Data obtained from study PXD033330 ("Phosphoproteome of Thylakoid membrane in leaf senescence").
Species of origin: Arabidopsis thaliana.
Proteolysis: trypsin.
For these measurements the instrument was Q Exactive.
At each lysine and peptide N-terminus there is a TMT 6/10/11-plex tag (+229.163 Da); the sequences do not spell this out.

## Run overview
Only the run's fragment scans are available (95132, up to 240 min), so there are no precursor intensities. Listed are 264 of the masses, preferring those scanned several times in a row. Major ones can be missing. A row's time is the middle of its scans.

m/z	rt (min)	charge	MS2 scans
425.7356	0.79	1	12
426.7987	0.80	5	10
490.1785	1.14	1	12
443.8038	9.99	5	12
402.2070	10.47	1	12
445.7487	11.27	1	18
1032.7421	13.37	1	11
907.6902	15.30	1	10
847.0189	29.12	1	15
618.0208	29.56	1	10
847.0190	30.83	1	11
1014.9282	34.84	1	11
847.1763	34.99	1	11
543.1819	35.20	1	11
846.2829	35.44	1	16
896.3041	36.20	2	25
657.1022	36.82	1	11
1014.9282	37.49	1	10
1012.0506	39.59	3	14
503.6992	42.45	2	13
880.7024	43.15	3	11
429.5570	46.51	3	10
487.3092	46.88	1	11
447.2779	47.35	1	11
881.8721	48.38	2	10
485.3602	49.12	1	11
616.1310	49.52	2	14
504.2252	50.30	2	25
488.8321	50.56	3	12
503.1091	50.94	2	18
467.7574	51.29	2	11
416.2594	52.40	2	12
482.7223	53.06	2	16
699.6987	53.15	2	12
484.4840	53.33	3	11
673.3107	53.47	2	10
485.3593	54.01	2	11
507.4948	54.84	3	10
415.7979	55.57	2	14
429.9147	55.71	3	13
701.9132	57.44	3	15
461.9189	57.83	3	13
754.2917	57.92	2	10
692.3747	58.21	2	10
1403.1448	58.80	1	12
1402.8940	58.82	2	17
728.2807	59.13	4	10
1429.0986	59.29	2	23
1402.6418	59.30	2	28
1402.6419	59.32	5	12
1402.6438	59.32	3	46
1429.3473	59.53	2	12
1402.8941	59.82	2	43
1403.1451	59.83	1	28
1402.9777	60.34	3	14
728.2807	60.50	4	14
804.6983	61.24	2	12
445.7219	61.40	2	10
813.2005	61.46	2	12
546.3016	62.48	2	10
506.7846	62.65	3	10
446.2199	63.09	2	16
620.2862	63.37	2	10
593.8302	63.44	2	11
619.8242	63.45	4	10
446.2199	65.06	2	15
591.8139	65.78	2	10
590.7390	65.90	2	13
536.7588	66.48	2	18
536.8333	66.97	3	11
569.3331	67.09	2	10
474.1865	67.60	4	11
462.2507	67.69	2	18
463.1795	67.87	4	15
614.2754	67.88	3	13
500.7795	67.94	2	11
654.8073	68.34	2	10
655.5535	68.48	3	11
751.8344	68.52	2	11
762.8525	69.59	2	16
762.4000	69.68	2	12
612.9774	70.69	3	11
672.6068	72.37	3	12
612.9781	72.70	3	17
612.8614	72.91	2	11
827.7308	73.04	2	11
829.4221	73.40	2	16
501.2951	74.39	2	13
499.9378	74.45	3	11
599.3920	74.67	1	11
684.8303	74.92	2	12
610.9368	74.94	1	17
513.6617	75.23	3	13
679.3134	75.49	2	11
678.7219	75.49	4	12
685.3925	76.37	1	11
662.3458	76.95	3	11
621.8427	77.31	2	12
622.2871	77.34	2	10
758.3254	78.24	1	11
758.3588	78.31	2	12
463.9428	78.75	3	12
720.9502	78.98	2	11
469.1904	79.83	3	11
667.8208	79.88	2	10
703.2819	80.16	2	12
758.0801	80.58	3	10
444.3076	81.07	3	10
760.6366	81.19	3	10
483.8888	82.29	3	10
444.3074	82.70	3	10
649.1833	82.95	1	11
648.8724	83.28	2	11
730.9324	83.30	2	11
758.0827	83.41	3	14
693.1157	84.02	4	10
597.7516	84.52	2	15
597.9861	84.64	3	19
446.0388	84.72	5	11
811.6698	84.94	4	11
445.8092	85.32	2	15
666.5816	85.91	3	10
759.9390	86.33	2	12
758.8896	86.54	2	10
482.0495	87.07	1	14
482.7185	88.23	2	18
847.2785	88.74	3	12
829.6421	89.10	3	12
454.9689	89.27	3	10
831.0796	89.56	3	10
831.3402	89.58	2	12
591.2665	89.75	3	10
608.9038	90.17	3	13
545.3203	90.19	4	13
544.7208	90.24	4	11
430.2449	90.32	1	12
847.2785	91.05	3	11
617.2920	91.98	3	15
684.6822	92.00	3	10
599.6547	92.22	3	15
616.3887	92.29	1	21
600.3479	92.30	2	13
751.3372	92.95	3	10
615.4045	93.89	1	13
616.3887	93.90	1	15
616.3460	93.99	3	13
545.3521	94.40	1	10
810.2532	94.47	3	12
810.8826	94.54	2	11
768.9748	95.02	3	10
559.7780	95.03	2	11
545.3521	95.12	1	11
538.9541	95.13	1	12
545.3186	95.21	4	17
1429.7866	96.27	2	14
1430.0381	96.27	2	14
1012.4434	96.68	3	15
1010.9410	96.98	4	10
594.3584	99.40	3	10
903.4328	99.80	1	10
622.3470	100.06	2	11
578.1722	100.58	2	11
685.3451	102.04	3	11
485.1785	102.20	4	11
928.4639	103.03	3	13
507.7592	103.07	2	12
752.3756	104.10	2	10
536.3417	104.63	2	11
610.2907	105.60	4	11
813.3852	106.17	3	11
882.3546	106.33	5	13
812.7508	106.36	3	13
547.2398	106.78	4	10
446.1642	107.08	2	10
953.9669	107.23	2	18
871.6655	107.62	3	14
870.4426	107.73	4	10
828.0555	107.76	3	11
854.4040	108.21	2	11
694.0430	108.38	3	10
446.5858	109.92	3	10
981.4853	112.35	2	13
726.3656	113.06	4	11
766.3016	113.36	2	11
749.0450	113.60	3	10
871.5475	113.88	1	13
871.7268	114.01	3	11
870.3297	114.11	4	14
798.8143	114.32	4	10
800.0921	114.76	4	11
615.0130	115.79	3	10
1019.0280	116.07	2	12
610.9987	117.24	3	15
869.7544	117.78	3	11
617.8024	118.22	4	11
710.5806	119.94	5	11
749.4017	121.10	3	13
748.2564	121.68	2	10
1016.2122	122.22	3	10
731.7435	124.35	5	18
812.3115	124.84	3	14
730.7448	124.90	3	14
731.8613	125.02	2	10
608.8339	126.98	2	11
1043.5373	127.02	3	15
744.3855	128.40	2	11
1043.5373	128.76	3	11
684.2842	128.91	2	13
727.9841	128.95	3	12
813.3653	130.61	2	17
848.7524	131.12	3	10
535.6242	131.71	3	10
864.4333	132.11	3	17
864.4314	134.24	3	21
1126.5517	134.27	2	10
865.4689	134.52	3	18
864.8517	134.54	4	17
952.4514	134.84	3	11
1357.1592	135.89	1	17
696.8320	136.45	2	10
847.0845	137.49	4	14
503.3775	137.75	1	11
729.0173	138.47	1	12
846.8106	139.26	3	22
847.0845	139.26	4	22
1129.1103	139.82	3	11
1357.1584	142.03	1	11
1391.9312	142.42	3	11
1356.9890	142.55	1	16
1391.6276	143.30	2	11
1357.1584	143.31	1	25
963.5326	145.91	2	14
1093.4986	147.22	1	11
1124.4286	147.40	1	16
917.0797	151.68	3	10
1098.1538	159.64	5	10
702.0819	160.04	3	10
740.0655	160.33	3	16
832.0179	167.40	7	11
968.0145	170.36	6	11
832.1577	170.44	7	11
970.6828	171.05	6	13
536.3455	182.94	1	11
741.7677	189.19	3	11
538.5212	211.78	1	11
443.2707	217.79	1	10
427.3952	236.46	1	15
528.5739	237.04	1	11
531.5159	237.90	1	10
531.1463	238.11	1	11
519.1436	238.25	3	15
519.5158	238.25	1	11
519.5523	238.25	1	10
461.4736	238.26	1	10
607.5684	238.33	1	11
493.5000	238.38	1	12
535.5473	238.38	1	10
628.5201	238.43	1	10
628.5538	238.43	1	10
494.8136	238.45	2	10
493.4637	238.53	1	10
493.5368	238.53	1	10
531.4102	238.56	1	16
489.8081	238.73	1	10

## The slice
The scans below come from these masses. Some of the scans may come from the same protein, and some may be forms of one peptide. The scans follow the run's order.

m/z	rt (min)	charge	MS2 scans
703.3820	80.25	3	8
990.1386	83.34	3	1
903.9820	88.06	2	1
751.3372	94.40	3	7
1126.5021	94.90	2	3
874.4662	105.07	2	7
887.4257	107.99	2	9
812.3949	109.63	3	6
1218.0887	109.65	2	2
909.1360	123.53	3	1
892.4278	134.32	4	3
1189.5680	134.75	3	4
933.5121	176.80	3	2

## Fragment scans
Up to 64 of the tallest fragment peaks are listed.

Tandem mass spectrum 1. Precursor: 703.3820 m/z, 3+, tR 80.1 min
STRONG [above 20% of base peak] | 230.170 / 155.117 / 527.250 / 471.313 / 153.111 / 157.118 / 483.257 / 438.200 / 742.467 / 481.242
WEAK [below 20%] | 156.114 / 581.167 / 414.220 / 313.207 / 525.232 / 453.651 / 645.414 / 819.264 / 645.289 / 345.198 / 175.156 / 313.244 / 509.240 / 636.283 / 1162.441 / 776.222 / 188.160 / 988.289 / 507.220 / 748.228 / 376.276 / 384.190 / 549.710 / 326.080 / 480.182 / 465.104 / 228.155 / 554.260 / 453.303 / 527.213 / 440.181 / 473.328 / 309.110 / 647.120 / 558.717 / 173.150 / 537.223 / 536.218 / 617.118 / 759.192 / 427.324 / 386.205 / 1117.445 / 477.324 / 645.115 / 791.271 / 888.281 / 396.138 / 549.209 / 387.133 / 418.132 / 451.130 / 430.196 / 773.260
Annotated peaks:
mz,ion
230.170,whole tag
742.467,y5
414.220,b2-H3PO4
645.414,y4
345.198,b1
376.276,y1
477.324,y2
Candidate peptides:
1) DS[+79.9663]PAKEEAPPATK [high]
From: Probable sphingolipid transporter spinster homolog 1 (At5g65687, Q6NMN6)

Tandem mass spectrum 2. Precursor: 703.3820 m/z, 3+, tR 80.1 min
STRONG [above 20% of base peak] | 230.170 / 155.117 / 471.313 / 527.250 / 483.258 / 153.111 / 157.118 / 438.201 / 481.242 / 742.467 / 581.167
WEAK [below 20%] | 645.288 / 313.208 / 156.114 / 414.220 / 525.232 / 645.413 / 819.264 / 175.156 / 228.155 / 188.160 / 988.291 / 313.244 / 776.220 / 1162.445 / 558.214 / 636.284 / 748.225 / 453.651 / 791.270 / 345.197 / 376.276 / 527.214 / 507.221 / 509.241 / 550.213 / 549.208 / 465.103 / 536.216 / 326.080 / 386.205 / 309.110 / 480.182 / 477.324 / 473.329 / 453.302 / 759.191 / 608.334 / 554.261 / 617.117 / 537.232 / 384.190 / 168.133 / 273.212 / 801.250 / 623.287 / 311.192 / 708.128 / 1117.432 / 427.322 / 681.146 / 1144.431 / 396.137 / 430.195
Same precursor as scan 1 and at about the same time. The peaks in common include that scan's b1, y1, y2, y4 and y5.
Annotated peaks:
mz,ion
230.170,whole tag
742.467,y5
414.220,b2-H3PO4
645.413,y4
345.197,b1
376.276,y1
477.324,y2
Candidate peptides:
1) DS[+79.9663]PAKEEAPPATK [high]
From: Probable sphingolipid transporter spinster homolog 1 (At5g65687, Q6NMN6)

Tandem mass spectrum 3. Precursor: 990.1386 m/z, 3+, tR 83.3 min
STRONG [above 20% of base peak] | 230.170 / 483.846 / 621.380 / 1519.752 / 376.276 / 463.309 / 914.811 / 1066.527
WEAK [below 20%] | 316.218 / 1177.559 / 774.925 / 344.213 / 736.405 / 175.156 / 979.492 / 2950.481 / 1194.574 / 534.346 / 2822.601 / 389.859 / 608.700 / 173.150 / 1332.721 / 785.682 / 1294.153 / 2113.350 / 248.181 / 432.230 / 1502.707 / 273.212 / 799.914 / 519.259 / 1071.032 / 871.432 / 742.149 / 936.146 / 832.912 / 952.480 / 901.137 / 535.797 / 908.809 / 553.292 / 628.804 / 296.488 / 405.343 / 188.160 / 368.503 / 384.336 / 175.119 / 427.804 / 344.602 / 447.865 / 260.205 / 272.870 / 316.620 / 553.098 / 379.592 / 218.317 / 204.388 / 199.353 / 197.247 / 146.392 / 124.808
Annotated peaks:
mz,ion
230.170,whole tag
621.380,y4
1519.752,y12
376.276,y1
463.309,y2
1066.527,y8
316.218,a1
1177.559,y9-NH3
344.213,b1
736.405,y5
979.492,y7
1194.574,y9
534.346,y3
1502.707,y12-NH3
Candidate peptides:
1) NM[+15.9949]GSM[+15.9949]EKT[+79.9663]PLDQSNEDSASK [high]
2) NM[+15.9949]GS[+79.9663]M[+15.9949]EKTPLDQSNEDSASK [very low]
The fragments leave the site open.
From: BEL1-like homeodomain protein 1 (BLH1, Q9SJ56)

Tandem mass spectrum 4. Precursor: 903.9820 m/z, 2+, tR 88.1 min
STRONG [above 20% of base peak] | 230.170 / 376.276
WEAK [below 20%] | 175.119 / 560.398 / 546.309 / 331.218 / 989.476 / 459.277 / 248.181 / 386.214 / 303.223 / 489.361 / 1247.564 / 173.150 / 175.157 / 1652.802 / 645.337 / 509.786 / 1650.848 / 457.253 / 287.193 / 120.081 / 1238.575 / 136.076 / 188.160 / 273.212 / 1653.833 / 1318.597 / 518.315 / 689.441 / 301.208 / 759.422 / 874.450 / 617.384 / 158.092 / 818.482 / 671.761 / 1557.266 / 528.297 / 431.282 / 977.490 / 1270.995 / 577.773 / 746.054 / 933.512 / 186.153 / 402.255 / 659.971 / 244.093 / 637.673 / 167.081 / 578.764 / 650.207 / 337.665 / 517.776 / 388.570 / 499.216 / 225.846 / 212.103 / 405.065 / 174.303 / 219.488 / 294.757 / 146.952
Annotated peaks:
mz,ion
230.170,whole tag
376.276,y1
560.398,y3
546.309,b3
331.218,b1
989.476,b7
459.277,b2
303.223,a1
489.361,y2
1247.564,b9
1318.597,b10
518.315,a3
689.441,y4
759.422,b5
874.450,b6
818.482,y5
528.297,b3-H2O
431.282,a2
933.512,y6
Candidate peptides:
1) TQSVNDDEEALK [very high]
From: ABC transporter G family member 36 (ABCG36, Q9XIE2)

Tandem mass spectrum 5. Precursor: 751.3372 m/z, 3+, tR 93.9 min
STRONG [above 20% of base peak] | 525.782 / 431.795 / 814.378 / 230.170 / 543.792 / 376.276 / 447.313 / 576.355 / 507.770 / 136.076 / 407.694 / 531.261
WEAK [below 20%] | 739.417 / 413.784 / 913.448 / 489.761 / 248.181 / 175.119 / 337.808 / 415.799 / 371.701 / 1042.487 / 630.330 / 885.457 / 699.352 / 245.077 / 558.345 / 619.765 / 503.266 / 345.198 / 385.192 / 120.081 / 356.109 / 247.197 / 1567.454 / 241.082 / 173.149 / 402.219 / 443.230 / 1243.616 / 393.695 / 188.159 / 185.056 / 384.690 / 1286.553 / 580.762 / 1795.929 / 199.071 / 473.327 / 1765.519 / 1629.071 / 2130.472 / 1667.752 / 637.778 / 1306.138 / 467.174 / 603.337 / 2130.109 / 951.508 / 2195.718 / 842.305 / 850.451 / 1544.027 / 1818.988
Annotated peaks:
mz,ion
814.378,b6-H3PO4
230.170,whole tag
376.276,y1
447.313,y2
576.355,y3
136.076,imm(Y)
531.261,b3
739.417,y4
913.448,b7-H3PO4
1042.487,b8-H3PO4
630.330,b4
699.352,b5-H3PO4
558.345,y3-H2O
503.266,a3
345.198,b1
402.219,b2
1286.553,b10-H3PO4
850.451,y5-H2O
Candidate peptides:
1) DGEVS[+79.9663]DVEEDEYEAK [very high]
From: Eukaryotic translation initiation factor 3 subunit B (TIF3B1, Q9C5Z1)

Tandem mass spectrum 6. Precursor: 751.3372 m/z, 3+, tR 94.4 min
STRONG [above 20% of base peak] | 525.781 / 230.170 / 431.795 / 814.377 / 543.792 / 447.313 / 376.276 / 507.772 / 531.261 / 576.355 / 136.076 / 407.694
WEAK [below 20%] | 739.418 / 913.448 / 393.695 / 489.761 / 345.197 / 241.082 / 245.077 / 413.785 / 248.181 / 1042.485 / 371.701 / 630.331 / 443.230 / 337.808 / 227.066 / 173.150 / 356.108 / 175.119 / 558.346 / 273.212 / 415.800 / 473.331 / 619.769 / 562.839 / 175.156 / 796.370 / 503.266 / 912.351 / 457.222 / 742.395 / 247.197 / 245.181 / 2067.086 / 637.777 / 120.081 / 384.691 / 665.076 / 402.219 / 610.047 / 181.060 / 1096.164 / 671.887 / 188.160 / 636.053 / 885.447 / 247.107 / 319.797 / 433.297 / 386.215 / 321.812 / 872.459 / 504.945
Same precursor as scan 5. Recurring here: scan 5's b1, b2, b3, b4, y1, y2, y3 and y4.
Annotated peaks:
mz,ion
230.170,whole tag
814.377,b6-H3PO4
447.313,y2
376.276,y1
531.261,b3
576.355,y3
136.076,imm(Y)
739.418,y4
913.448,b7-H3PO4
345.197,b1
1042.485,b8-H3PO4
630.331,b4
558.346,y3-H2O
503.266,a3
912.351,b6
402.219,b2
Candidate peptides:
1) DGEVS[+79.9663]DVEEDEYEAK [very high]
From: Eukaryotic translation initiation factor 3 subunit B (TIF3B1, Q9C5Z1)

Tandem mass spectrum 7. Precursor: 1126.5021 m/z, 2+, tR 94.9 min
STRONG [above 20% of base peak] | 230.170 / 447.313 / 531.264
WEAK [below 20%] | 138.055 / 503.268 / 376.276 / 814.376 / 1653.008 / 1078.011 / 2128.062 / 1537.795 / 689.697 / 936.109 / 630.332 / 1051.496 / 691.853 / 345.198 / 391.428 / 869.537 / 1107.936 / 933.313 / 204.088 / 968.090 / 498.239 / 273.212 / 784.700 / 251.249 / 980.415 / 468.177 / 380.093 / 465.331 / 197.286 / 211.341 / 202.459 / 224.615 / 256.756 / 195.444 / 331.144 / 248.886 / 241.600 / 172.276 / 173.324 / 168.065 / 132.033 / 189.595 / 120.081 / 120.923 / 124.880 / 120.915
Same neutral mass as scan 5, in a different charge state. The peaks in common include that scan's b1, b3, b4, y1 and y2.
Annotated peaks:
mz,ion
230.170,whole tag
447.313,y2
531.264,b3
503.268,a3
376.276,y1
814.376,b6-H3PO4
630.332,b4
345.198,b1
Candidate peptides:
1) DGEVS[+79.9663]DVEEDEYEAK [moderate]
2) DGEVSDVEEDEY[+79.9663]EAK [very low]
The fragments leave the site open.
From: Eukaryotic translation initiation factor 3 subunit B (TIF3B1, Q9C5Z1)

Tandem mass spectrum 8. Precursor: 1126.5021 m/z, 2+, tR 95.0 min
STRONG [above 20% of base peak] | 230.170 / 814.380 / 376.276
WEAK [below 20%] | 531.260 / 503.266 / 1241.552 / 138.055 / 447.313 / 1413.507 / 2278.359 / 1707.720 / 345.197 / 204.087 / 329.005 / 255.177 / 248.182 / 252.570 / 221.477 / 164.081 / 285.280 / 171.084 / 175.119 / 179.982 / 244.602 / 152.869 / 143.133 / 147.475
Same neutral mass as scan 5, in a different charge state. Shared peaks include that scan's b1, b3, y1 and y2.
Annotated peaks:
mz,ion
230.170,whole tag
814.380,b6-H3PO4
376.276,y1
531.260,b3
503.266,a3
447.313,y2
1707.720,b13-H3PO4
345.197,b1
Candidate peptides:
1) DGEVS[+79.9663]DVEEDEYEAK [high]
From: Eukaryotic translation initiation factor 3 subunit B (TIF3B1, Q9C5Z1)

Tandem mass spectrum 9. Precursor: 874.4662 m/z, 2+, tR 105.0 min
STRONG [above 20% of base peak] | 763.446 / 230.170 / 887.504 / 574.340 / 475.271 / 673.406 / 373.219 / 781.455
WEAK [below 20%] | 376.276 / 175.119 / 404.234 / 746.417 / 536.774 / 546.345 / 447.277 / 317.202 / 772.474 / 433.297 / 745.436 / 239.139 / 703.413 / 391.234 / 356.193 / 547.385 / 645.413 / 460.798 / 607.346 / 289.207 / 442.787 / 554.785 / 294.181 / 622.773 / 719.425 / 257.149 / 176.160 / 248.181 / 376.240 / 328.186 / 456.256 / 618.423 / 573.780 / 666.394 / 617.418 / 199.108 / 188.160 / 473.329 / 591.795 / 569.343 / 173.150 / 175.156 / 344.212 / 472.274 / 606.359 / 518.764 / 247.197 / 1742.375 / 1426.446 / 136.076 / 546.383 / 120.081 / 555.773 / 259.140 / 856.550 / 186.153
Annotated peaks:
mz,ion
763.446,y7-H3PO4
230.170,whole tag
887.504,b7
574.340,b4
475.271,b3
673.406,b5
373.219,y3
175.119,y1
404.234,b2
546.345,a4
447.277,a3
317.202,b1
772.474,b6
356.193,y3-NH3
645.413,a5
289.207,a1
376.240,a2
456.256,y4-H3PO4
666.394,y6-H3PO4
199.108,internal-PT
569.343,y5-H3PO4
259.140,y2-NH3
Candidate peptides:
1) SSAVVVDPPLT[+79.9663]PTR [very high]
From: Mitogen-activated protein kinase kinase kinase 3 (MAPKKK3, F4HRJ4)

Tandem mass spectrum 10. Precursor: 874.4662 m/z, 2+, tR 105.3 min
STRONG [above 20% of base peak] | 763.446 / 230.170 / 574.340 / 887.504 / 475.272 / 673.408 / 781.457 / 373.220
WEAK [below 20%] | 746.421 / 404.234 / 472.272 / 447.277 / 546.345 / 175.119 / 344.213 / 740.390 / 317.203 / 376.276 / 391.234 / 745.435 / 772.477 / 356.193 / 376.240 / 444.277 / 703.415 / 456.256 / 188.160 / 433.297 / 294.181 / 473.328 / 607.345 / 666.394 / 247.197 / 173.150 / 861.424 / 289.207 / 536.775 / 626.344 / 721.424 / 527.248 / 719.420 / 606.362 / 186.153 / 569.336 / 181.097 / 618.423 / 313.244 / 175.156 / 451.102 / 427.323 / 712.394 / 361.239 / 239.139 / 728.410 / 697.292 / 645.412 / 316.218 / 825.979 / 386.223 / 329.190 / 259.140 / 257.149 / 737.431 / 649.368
Same precursor as scan 9 and at about the same time. Recurring here: scan 9's b2, b3, b4, b5, b6, b7, y1 and y3.
Annotated peaks:
mz,ion
763.446,y7-H3PO4
230.170,whole tag
574.340,b4
887.504,b7
475.272,b3
673.408,b5
373.220,y3
404.234,b2
447.277,a3
546.345,a4
175.119,y1
317.203,b1
772.477,b6
356.193,y3-NH3
376.240,a2
456.256,y4-H3PO4
666.394,y6-H3PO4
861.424,y7
289.207,a1
569.336,y5-H3PO4
645.412,a5
386.223,b2-H2O
259.140,y2-NH3
Candidate peptides:
1) SSAVVVDPPLT[+79.9663]PTR [very high]
From: Mitogen-activated protein kinase kinase kinase 3 (MAPKKK3, F4HRJ4)

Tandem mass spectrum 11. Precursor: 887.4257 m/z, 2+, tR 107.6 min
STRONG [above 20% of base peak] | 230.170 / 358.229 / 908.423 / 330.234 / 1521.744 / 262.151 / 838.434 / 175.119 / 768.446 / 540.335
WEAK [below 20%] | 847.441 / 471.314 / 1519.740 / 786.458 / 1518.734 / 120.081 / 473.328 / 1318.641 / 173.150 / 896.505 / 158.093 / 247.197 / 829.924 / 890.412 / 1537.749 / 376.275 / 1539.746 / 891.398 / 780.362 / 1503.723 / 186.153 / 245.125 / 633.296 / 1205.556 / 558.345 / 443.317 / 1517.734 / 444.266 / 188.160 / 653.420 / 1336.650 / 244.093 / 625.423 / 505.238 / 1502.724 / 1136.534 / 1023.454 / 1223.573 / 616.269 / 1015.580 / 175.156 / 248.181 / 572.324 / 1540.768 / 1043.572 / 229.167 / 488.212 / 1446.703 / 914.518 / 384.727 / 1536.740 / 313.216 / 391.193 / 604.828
Annotated peaks:
mz,ion
230.170,whole tag
358.229,b1
908.423,y7
330.234,a1
262.151,y2
838.434,prec-H3PO4++
175.119,y1
768.446,b5-H3PO4
540.335,b3-H3PO4
471.314,b2
120.081,imm(F)
1318.641,y11-H3PO4
896.505,b6-H3PO4
158.093,y1-NH3
890.412,y7-H2O
891.398,y7-NH3
780.362,y6
245.125,y2-NH3
633.296,y5
1205.556,y10-H3PO4
443.317,a2
653.420,b4-H3PO4
244.093,internal-DQ
505.238,y4
1136.534,y9
1023.454,y8
616.269,y5-NH3
1043.572,b7-H3PO4
488.212,y4-NH3
391.193,y3
Candidate peptides:
1) QLS[+79.9663]LDQFQNESR [very high]
From: Serine/threonine-protein phosphatase BSL1 (BSL1, Q8L7U5)

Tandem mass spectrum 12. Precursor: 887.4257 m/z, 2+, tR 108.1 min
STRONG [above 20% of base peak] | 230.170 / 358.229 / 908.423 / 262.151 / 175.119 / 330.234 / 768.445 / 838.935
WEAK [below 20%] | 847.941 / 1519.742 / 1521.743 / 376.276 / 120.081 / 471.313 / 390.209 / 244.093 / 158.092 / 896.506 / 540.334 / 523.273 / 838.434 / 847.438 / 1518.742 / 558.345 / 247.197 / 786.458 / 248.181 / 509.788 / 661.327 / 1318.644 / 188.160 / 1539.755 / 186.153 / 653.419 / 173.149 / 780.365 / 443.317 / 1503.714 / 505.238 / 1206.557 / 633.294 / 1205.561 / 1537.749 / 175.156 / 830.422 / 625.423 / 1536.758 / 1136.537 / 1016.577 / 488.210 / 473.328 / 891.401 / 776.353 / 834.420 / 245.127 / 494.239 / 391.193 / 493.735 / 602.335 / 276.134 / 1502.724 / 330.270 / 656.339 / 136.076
The same precursor as scan 11. The peaks in common include that scan's y1, y2, y3, y4, y5, y6, y7 and y9.
Annotated peaks:
mz,ion
230.170,whole tag
358.229,b1
908.423,y7
262.151,y2
175.119,y1
330.234,a1
768.445,b5-H3PO4
838.935,prec-H3PO4++ isotope
120.081,imm(F)
471.313,b2
244.093,internal-DQ
158.092,y1-NH3
896.506,b6-H3PO4
540.334,b3-H3PO4
838.434,prec-H3PO4++
1318.644,y11-H3PO4
653.419,b4-H3PO4
780.365,y6
443.317,a2
505.238,y4
1206.557,y10-H3PO4 isotope
633.294,y5
1205.561,y10-H3PO4
1136.537,y9
488.210,y4-NH3
891.401,y7-NH3
245.127,y2-NH3
391.193,y3
276.134,internal-QF
Candidate peptides:
1) QLS[+79.9663]LDQFQNESR [very high]
From: Serine/threonine-protein phosphatase BSL1 (BSL1, Q8L7U5)

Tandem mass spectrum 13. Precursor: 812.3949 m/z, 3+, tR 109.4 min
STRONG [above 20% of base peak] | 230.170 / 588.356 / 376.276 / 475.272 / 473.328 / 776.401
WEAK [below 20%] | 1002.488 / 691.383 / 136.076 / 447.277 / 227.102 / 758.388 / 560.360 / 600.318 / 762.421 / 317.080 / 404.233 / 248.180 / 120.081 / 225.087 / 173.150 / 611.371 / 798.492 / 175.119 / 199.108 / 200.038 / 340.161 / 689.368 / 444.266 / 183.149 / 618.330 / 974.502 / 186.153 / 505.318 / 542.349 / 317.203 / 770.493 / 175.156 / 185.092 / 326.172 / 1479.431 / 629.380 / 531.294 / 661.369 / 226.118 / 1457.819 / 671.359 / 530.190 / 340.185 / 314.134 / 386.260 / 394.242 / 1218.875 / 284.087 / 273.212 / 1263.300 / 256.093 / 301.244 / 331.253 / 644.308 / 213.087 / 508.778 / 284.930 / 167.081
Annotated peaks:
mz,ion
230.170,whole tag
588.356,b4
376.276,y1
475.272,b3
691.383,y4
136.076,imm(Y)
447.277,a3
560.360,a4
762.421,y5
404.233,b2
798.492,b6
505.318,y2
317.203,b1
770.493,a6
340.185,internal-PIE
Candidate peptides:
1) SSALPIETEY[+79.9663]SGEAGEEK [very low]
2) SSALPIET[+79.9663]EYSGEAGEEK [very low]
3) SSALPIETEYS[+79.9663]GEAGEEK [very low]
The fragments leave the site open.
From: Uncharacterized protein (At5g47690, A0A178U9B2)

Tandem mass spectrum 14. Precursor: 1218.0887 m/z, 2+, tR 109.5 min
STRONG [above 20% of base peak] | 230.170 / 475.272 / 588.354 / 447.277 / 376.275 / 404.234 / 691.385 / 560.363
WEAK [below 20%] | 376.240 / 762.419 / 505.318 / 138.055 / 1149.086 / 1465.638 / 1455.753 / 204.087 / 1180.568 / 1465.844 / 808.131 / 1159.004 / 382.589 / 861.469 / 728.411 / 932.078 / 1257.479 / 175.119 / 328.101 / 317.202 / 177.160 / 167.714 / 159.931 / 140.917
Annotated peaks:
mz,ion
230.170,whole tag
475.272,b3
588.354,b4
447.277,a3
376.275,y1
404.234,b2
691.385,y4
560.363,a4
376.240,a2
762.419,y5
505.318,y2
1180.568,y9-H3PO4
317.202,b1
Candidate peptides:
1) SSALPIETEYS[+79.9663]GEAGEEK [moderate]
2) SSALPIET[+79.9663]EYSGEAGEEK [very low]
3) SSALPIETEY[+79.9663]SGEAGEEK [very low]
The fragments leave the site open.
From: Uncharacterized protein (At5g47690, A0A178U9B2)

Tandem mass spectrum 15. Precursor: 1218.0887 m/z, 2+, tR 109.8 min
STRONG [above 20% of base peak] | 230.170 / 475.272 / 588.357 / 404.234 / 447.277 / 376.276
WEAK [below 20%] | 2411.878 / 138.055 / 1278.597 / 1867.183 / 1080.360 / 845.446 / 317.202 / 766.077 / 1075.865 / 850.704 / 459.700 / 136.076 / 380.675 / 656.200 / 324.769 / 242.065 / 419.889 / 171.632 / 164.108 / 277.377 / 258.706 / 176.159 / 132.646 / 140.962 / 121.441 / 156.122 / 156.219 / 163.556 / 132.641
Annotated peaks:
mz,ion
230.170,whole tag
475.272,b3
588.357,b4
404.234,b2
447.277,a3
376.276,y1
317.202,b1
136.076,imm(Y)
Candidate peptides:
1) SSALPIETEY[+79.9663]SGEAGEEK [low]
2) SSALPIET[+79.9663]EYSGEAGEEK [very low]
3) SSALPIETEYS[+79.9663]GEAGEEK [very low]
The fragments leave the site open.
From: Uncharacterized protein (At5g47690, A0A178U9B2)

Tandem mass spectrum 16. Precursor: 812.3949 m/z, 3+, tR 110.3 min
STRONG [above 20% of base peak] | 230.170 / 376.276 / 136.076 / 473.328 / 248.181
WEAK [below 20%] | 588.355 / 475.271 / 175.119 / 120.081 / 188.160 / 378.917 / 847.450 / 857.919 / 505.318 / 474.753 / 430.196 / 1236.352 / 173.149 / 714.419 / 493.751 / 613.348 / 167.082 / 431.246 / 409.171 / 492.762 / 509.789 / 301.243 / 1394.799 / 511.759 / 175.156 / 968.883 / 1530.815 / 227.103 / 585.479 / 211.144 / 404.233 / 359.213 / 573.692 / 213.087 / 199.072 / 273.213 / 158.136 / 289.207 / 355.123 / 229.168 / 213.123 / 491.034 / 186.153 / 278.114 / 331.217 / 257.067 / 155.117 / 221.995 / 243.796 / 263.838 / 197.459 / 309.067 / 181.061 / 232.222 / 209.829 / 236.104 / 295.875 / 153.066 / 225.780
Annotated peaks:
mz,ion
230.170,whole tag
376.276,y1
136.076,imm(Y)
588.355,b4
475.271,b3
505.318,y2
404.233,b2
289.207,a1
Candidate peptides:
1) SSALPIETEY[+79.9663]SGEAGEEK [low]
2) SSALPIETEYS[+79.9663]GEAGEEK [very low]
3) SSALPIET[+79.9663]EYSGEAGEEK [very low]
The fragments leave the site open.
From: Uncharacterized protein (At5g47690, A0A178U9B2)

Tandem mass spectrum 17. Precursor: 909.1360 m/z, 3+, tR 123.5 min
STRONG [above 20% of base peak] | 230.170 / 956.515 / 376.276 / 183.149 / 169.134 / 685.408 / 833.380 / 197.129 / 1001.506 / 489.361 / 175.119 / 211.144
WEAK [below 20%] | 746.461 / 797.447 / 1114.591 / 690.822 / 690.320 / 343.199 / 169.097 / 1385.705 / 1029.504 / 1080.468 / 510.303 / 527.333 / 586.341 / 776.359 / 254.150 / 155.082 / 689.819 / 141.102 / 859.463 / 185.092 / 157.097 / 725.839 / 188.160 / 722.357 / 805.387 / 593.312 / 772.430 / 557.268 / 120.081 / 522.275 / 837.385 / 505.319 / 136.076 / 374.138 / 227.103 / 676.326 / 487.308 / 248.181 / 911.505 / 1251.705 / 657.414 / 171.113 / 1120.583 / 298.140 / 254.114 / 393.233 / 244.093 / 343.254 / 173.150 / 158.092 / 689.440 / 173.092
Annotated peaks:
mz,ion
230.170,whole tag
376.276,y1
1080.468,b7
722.357,b4
593.312,b3
522.275,b2
837.385,b5
505.319,y2
136.076,imm(Y)
487.308,y2-H2O
1120.583,y7
393.233,b1
Candidate peptides:
1) YEAEDQDVSLLLSEQDREK [high]
From: Eukaryotic translation initiation factor 3 subunit B (TIF3B1, Q9C5Z1)

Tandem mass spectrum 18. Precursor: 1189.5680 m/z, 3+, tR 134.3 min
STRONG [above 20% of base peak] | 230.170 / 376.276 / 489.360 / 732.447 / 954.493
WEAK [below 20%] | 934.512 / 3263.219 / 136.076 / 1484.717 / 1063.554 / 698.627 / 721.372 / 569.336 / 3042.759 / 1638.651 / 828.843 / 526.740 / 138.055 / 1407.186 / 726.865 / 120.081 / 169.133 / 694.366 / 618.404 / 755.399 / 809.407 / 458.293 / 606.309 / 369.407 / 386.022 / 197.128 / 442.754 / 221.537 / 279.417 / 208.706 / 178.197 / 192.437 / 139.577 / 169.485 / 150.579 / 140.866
Annotated peaks:
mz,ion
230.170,whole tag
376.276,y1
489.360,y2
732.447,y4
954.493,b8-H3PO4
934.512,y6
136.076,imm(Y)
1484.717,y10
1063.554,y7
569.336,b3-H3PO4
526.740,b8++
120.081,imm(F)
169.133,internal-PV-CO
618.404,y3
755.399,b5-H3PO4
197.128,internal-PV
Candidate peptides:
1) NRS[+79.9663]GEAAGPM[+15.9949]GPVFSSLVYEEESDNELK [high]
From: Acyl-CoA-binding domain-containing protein 1 (ACBP1, Q9SM23)

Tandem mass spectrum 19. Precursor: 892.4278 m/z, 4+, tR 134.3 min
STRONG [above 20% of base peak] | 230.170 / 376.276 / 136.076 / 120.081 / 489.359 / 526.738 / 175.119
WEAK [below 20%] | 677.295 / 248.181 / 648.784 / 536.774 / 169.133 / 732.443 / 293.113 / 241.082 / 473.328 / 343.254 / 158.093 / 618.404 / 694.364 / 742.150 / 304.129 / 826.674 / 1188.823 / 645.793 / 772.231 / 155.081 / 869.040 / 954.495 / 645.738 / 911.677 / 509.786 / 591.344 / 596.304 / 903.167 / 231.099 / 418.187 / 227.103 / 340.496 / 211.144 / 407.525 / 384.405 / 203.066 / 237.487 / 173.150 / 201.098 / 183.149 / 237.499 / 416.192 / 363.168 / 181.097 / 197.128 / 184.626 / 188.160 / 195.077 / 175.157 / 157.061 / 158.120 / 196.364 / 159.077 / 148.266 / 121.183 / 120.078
The same neutral mass as scan 18, at another charge and at about the same time. Recurring here: scan 18's b8++, y1, y2, y3 and y4.
Annotated peaks:
mz,ion
230.170,whole tag
376.276,y1
136.076,imm(Y)
120.081,imm(F)
489.359,y2
526.738,b8++
677.295,b11++
648.784,b10++
169.133,internal-PV-CO
732.443,y4
293.113,internal-YE
618.404,y3
155.081,internal-GP
954.495,b8-H3PO4
418.187,b5-H2O++
203.066,internal-SD
197.128,internal-PV
Candidate peptides:
1) NRS[+79.9663]GEAAGPM[+15.9949]GPVFSSLVYEEESDNELK [high]
From: Acyl-CoA-binding domain-containing protein 1 (ACBP1, Q9SM23)

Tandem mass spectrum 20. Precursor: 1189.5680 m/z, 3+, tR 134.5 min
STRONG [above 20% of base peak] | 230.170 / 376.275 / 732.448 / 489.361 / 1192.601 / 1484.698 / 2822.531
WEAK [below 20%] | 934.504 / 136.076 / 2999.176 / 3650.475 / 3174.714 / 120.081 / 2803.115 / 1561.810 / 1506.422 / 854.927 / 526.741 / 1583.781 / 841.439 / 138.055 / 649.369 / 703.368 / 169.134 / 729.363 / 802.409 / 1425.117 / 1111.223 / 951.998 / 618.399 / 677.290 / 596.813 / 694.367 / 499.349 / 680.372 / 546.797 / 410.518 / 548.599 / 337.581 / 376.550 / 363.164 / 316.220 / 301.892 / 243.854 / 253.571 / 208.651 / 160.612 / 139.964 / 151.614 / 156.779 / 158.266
The same precursor as scan 18 and at about the same time. Recurring here: scan 18's b8++, y1, y2, y3, y4, y6 and y10.
Annotated peaks:
mz,ion
230.170,whole tag
376.275,y1
732.448,y4
489.361,y2
1192.601,y8
1484.698,y10
934.504,y6
136.076,imm(Y)
120.081,imm(F)
526.741,b8++
1583.781,y11
618.399,y3
677.290,b11++
316.220,a1
Candidate peptides:
1) NRS[+79.9663]GEAAGPM[+15.9949]GPVFSSLVYEEESDNELK [moderate]
2) NRSGEAAGPM[+15.9949]GPVFS[+79.9663]SLVYEEESDNELK [very low]
3) NRSGEAAGPM[+15.9949]GPVFSS[+79.9663]LVYEEESDNELK [very low]
The fragments leave the site open.
From: Acyl-CoA-binding domain-containing protein 1 (ACBP1, Q9SM23)

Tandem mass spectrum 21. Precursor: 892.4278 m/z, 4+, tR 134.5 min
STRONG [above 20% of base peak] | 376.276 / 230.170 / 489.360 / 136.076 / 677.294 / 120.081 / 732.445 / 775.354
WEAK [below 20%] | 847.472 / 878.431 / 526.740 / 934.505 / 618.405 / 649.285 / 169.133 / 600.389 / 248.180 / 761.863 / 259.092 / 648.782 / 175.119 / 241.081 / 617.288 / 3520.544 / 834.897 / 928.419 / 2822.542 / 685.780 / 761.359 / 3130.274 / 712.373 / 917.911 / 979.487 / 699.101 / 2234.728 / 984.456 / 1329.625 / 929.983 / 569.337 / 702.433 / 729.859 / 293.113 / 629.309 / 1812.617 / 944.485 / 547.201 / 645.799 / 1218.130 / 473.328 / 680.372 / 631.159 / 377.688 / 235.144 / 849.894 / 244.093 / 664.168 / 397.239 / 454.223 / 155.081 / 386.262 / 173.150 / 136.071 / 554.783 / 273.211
Same precursor as scan 19 and at about the same time. Shared peaks include scan 19's b8++, b10++, b11++, y1, y2, y3 and y4.
Annotated peaks:
mz,ion
376.276,y1
230.170,whole tag
489.360,y2
136.076,imm(Y)
677.294,b11++
120.081,imm(F)
732.445,y4
775.354,b13++
847.472,y5
526.740,b8++
934.505,y6
618.405,y3
600.389,y3-H2O
259.092,internal-EE
648.782,b10++
241.081,internal-EE-H2O
569.337,b3-H3PO4
293.113,internal-YE
244.093,internal-NE
155.081,internal-GP
Candidate peptides:
1) NRS[+79.9663]GEAAGPM[+15.9949]GPVFSSLVYEEESDNELK [high]
From: Acyl-CoA-binding domain-containing protein 1 (ACBP1, Q9SM23)

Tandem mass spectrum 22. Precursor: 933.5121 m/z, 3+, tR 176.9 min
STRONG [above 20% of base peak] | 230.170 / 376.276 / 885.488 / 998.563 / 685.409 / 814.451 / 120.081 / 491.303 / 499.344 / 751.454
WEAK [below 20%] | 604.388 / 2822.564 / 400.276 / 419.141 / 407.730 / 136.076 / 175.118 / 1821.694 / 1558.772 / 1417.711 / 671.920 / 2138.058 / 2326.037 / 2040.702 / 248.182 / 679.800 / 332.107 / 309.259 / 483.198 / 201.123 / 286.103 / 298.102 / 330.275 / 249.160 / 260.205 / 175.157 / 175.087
Annotated peaks:
mz,ion
230.170,whole tag
376.276,y1
885.488,b7
998.563,b8
685.409,b5
814.451,b6
120.081,imm(F)
491.303,y2
499.344,b3
751.454,y4
604.388,y3
400.276,b2
419.141,internal-SSED
136.076,imm(Y)
332.107,internal-SED
201.123,internal-LS
Candidate peptides:
1) AVVGEEALSSEDLLYLEFLDK [very high]
From: V-type proton ATPase subunit B2 (VHA-B2, Q9SZN1) (or a close relative)

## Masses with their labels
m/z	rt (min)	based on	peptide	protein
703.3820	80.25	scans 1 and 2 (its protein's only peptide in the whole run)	DS[+79.9663]PAKEEAPPATK	At5g65687 (rests on one peptide)
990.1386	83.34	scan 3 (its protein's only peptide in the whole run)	NM[+15.9949]GSM[+15.9949]EKT[+79.9663]PLDQSNEDSASK (site uncertain)	BLH1 (rests on one peptide)
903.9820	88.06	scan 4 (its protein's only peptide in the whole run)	TQSVNDDEEALK	ABCG36 (rests on one peptide)
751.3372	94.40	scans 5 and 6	DGEVS[+79.9663]DVEEDEYEAK	TIF3B1
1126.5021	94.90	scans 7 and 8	DGEVS[+79.9663]DVEEDEYEAK	TIF3B1
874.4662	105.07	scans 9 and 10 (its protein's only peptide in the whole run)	SSAVVVDPPLT[+79.9663]PTR	MAPKKK3 (rests on one peptide)
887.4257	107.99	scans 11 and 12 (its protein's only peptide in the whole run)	QLS[+79.9663]LDQFQNESR	BSL1 (rests on one peptide)
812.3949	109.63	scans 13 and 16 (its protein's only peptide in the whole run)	SSALPIETEY[+79.9663]SGEAGEEK (site uncertain)	Uncharacterized protein (A0A178U9B2) (rests on one peptide)
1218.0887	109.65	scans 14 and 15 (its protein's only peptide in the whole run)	SSALPIETEYS[+79.9663]GEAGEEK (site uncertain)	Uncharacterized protein (A0A178U9B2) (rests on one peptide)
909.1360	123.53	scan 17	YEAEDQDVSLLLSEQDREK	TIF3B1
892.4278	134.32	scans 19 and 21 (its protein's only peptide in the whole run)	NRS[+79.9663]GEAAGPM[+15.9949]GPVFSSLVYEEESDNELK	ACBP1 (rests on one peptide)
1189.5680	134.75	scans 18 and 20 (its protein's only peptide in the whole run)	NRS[+79.9663]GEAAGPM[+15.9949]GPVFSSLVYEEESDNELK	ACBP1 (rests on one peptide)
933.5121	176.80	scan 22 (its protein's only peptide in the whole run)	AVVGEEALSSEDLLYLEFLDK	VHA-B2 (or a close relative) (rests on one peptide)

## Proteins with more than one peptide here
- Scans 5, 6, 7, 8 and 17: 2 peptides of Eukaryotic translation initiation factor 3 subunit B (TIF3B1, Q9C5Z1). These scans cover residues 631-649 and 680-694 of its 712 residues.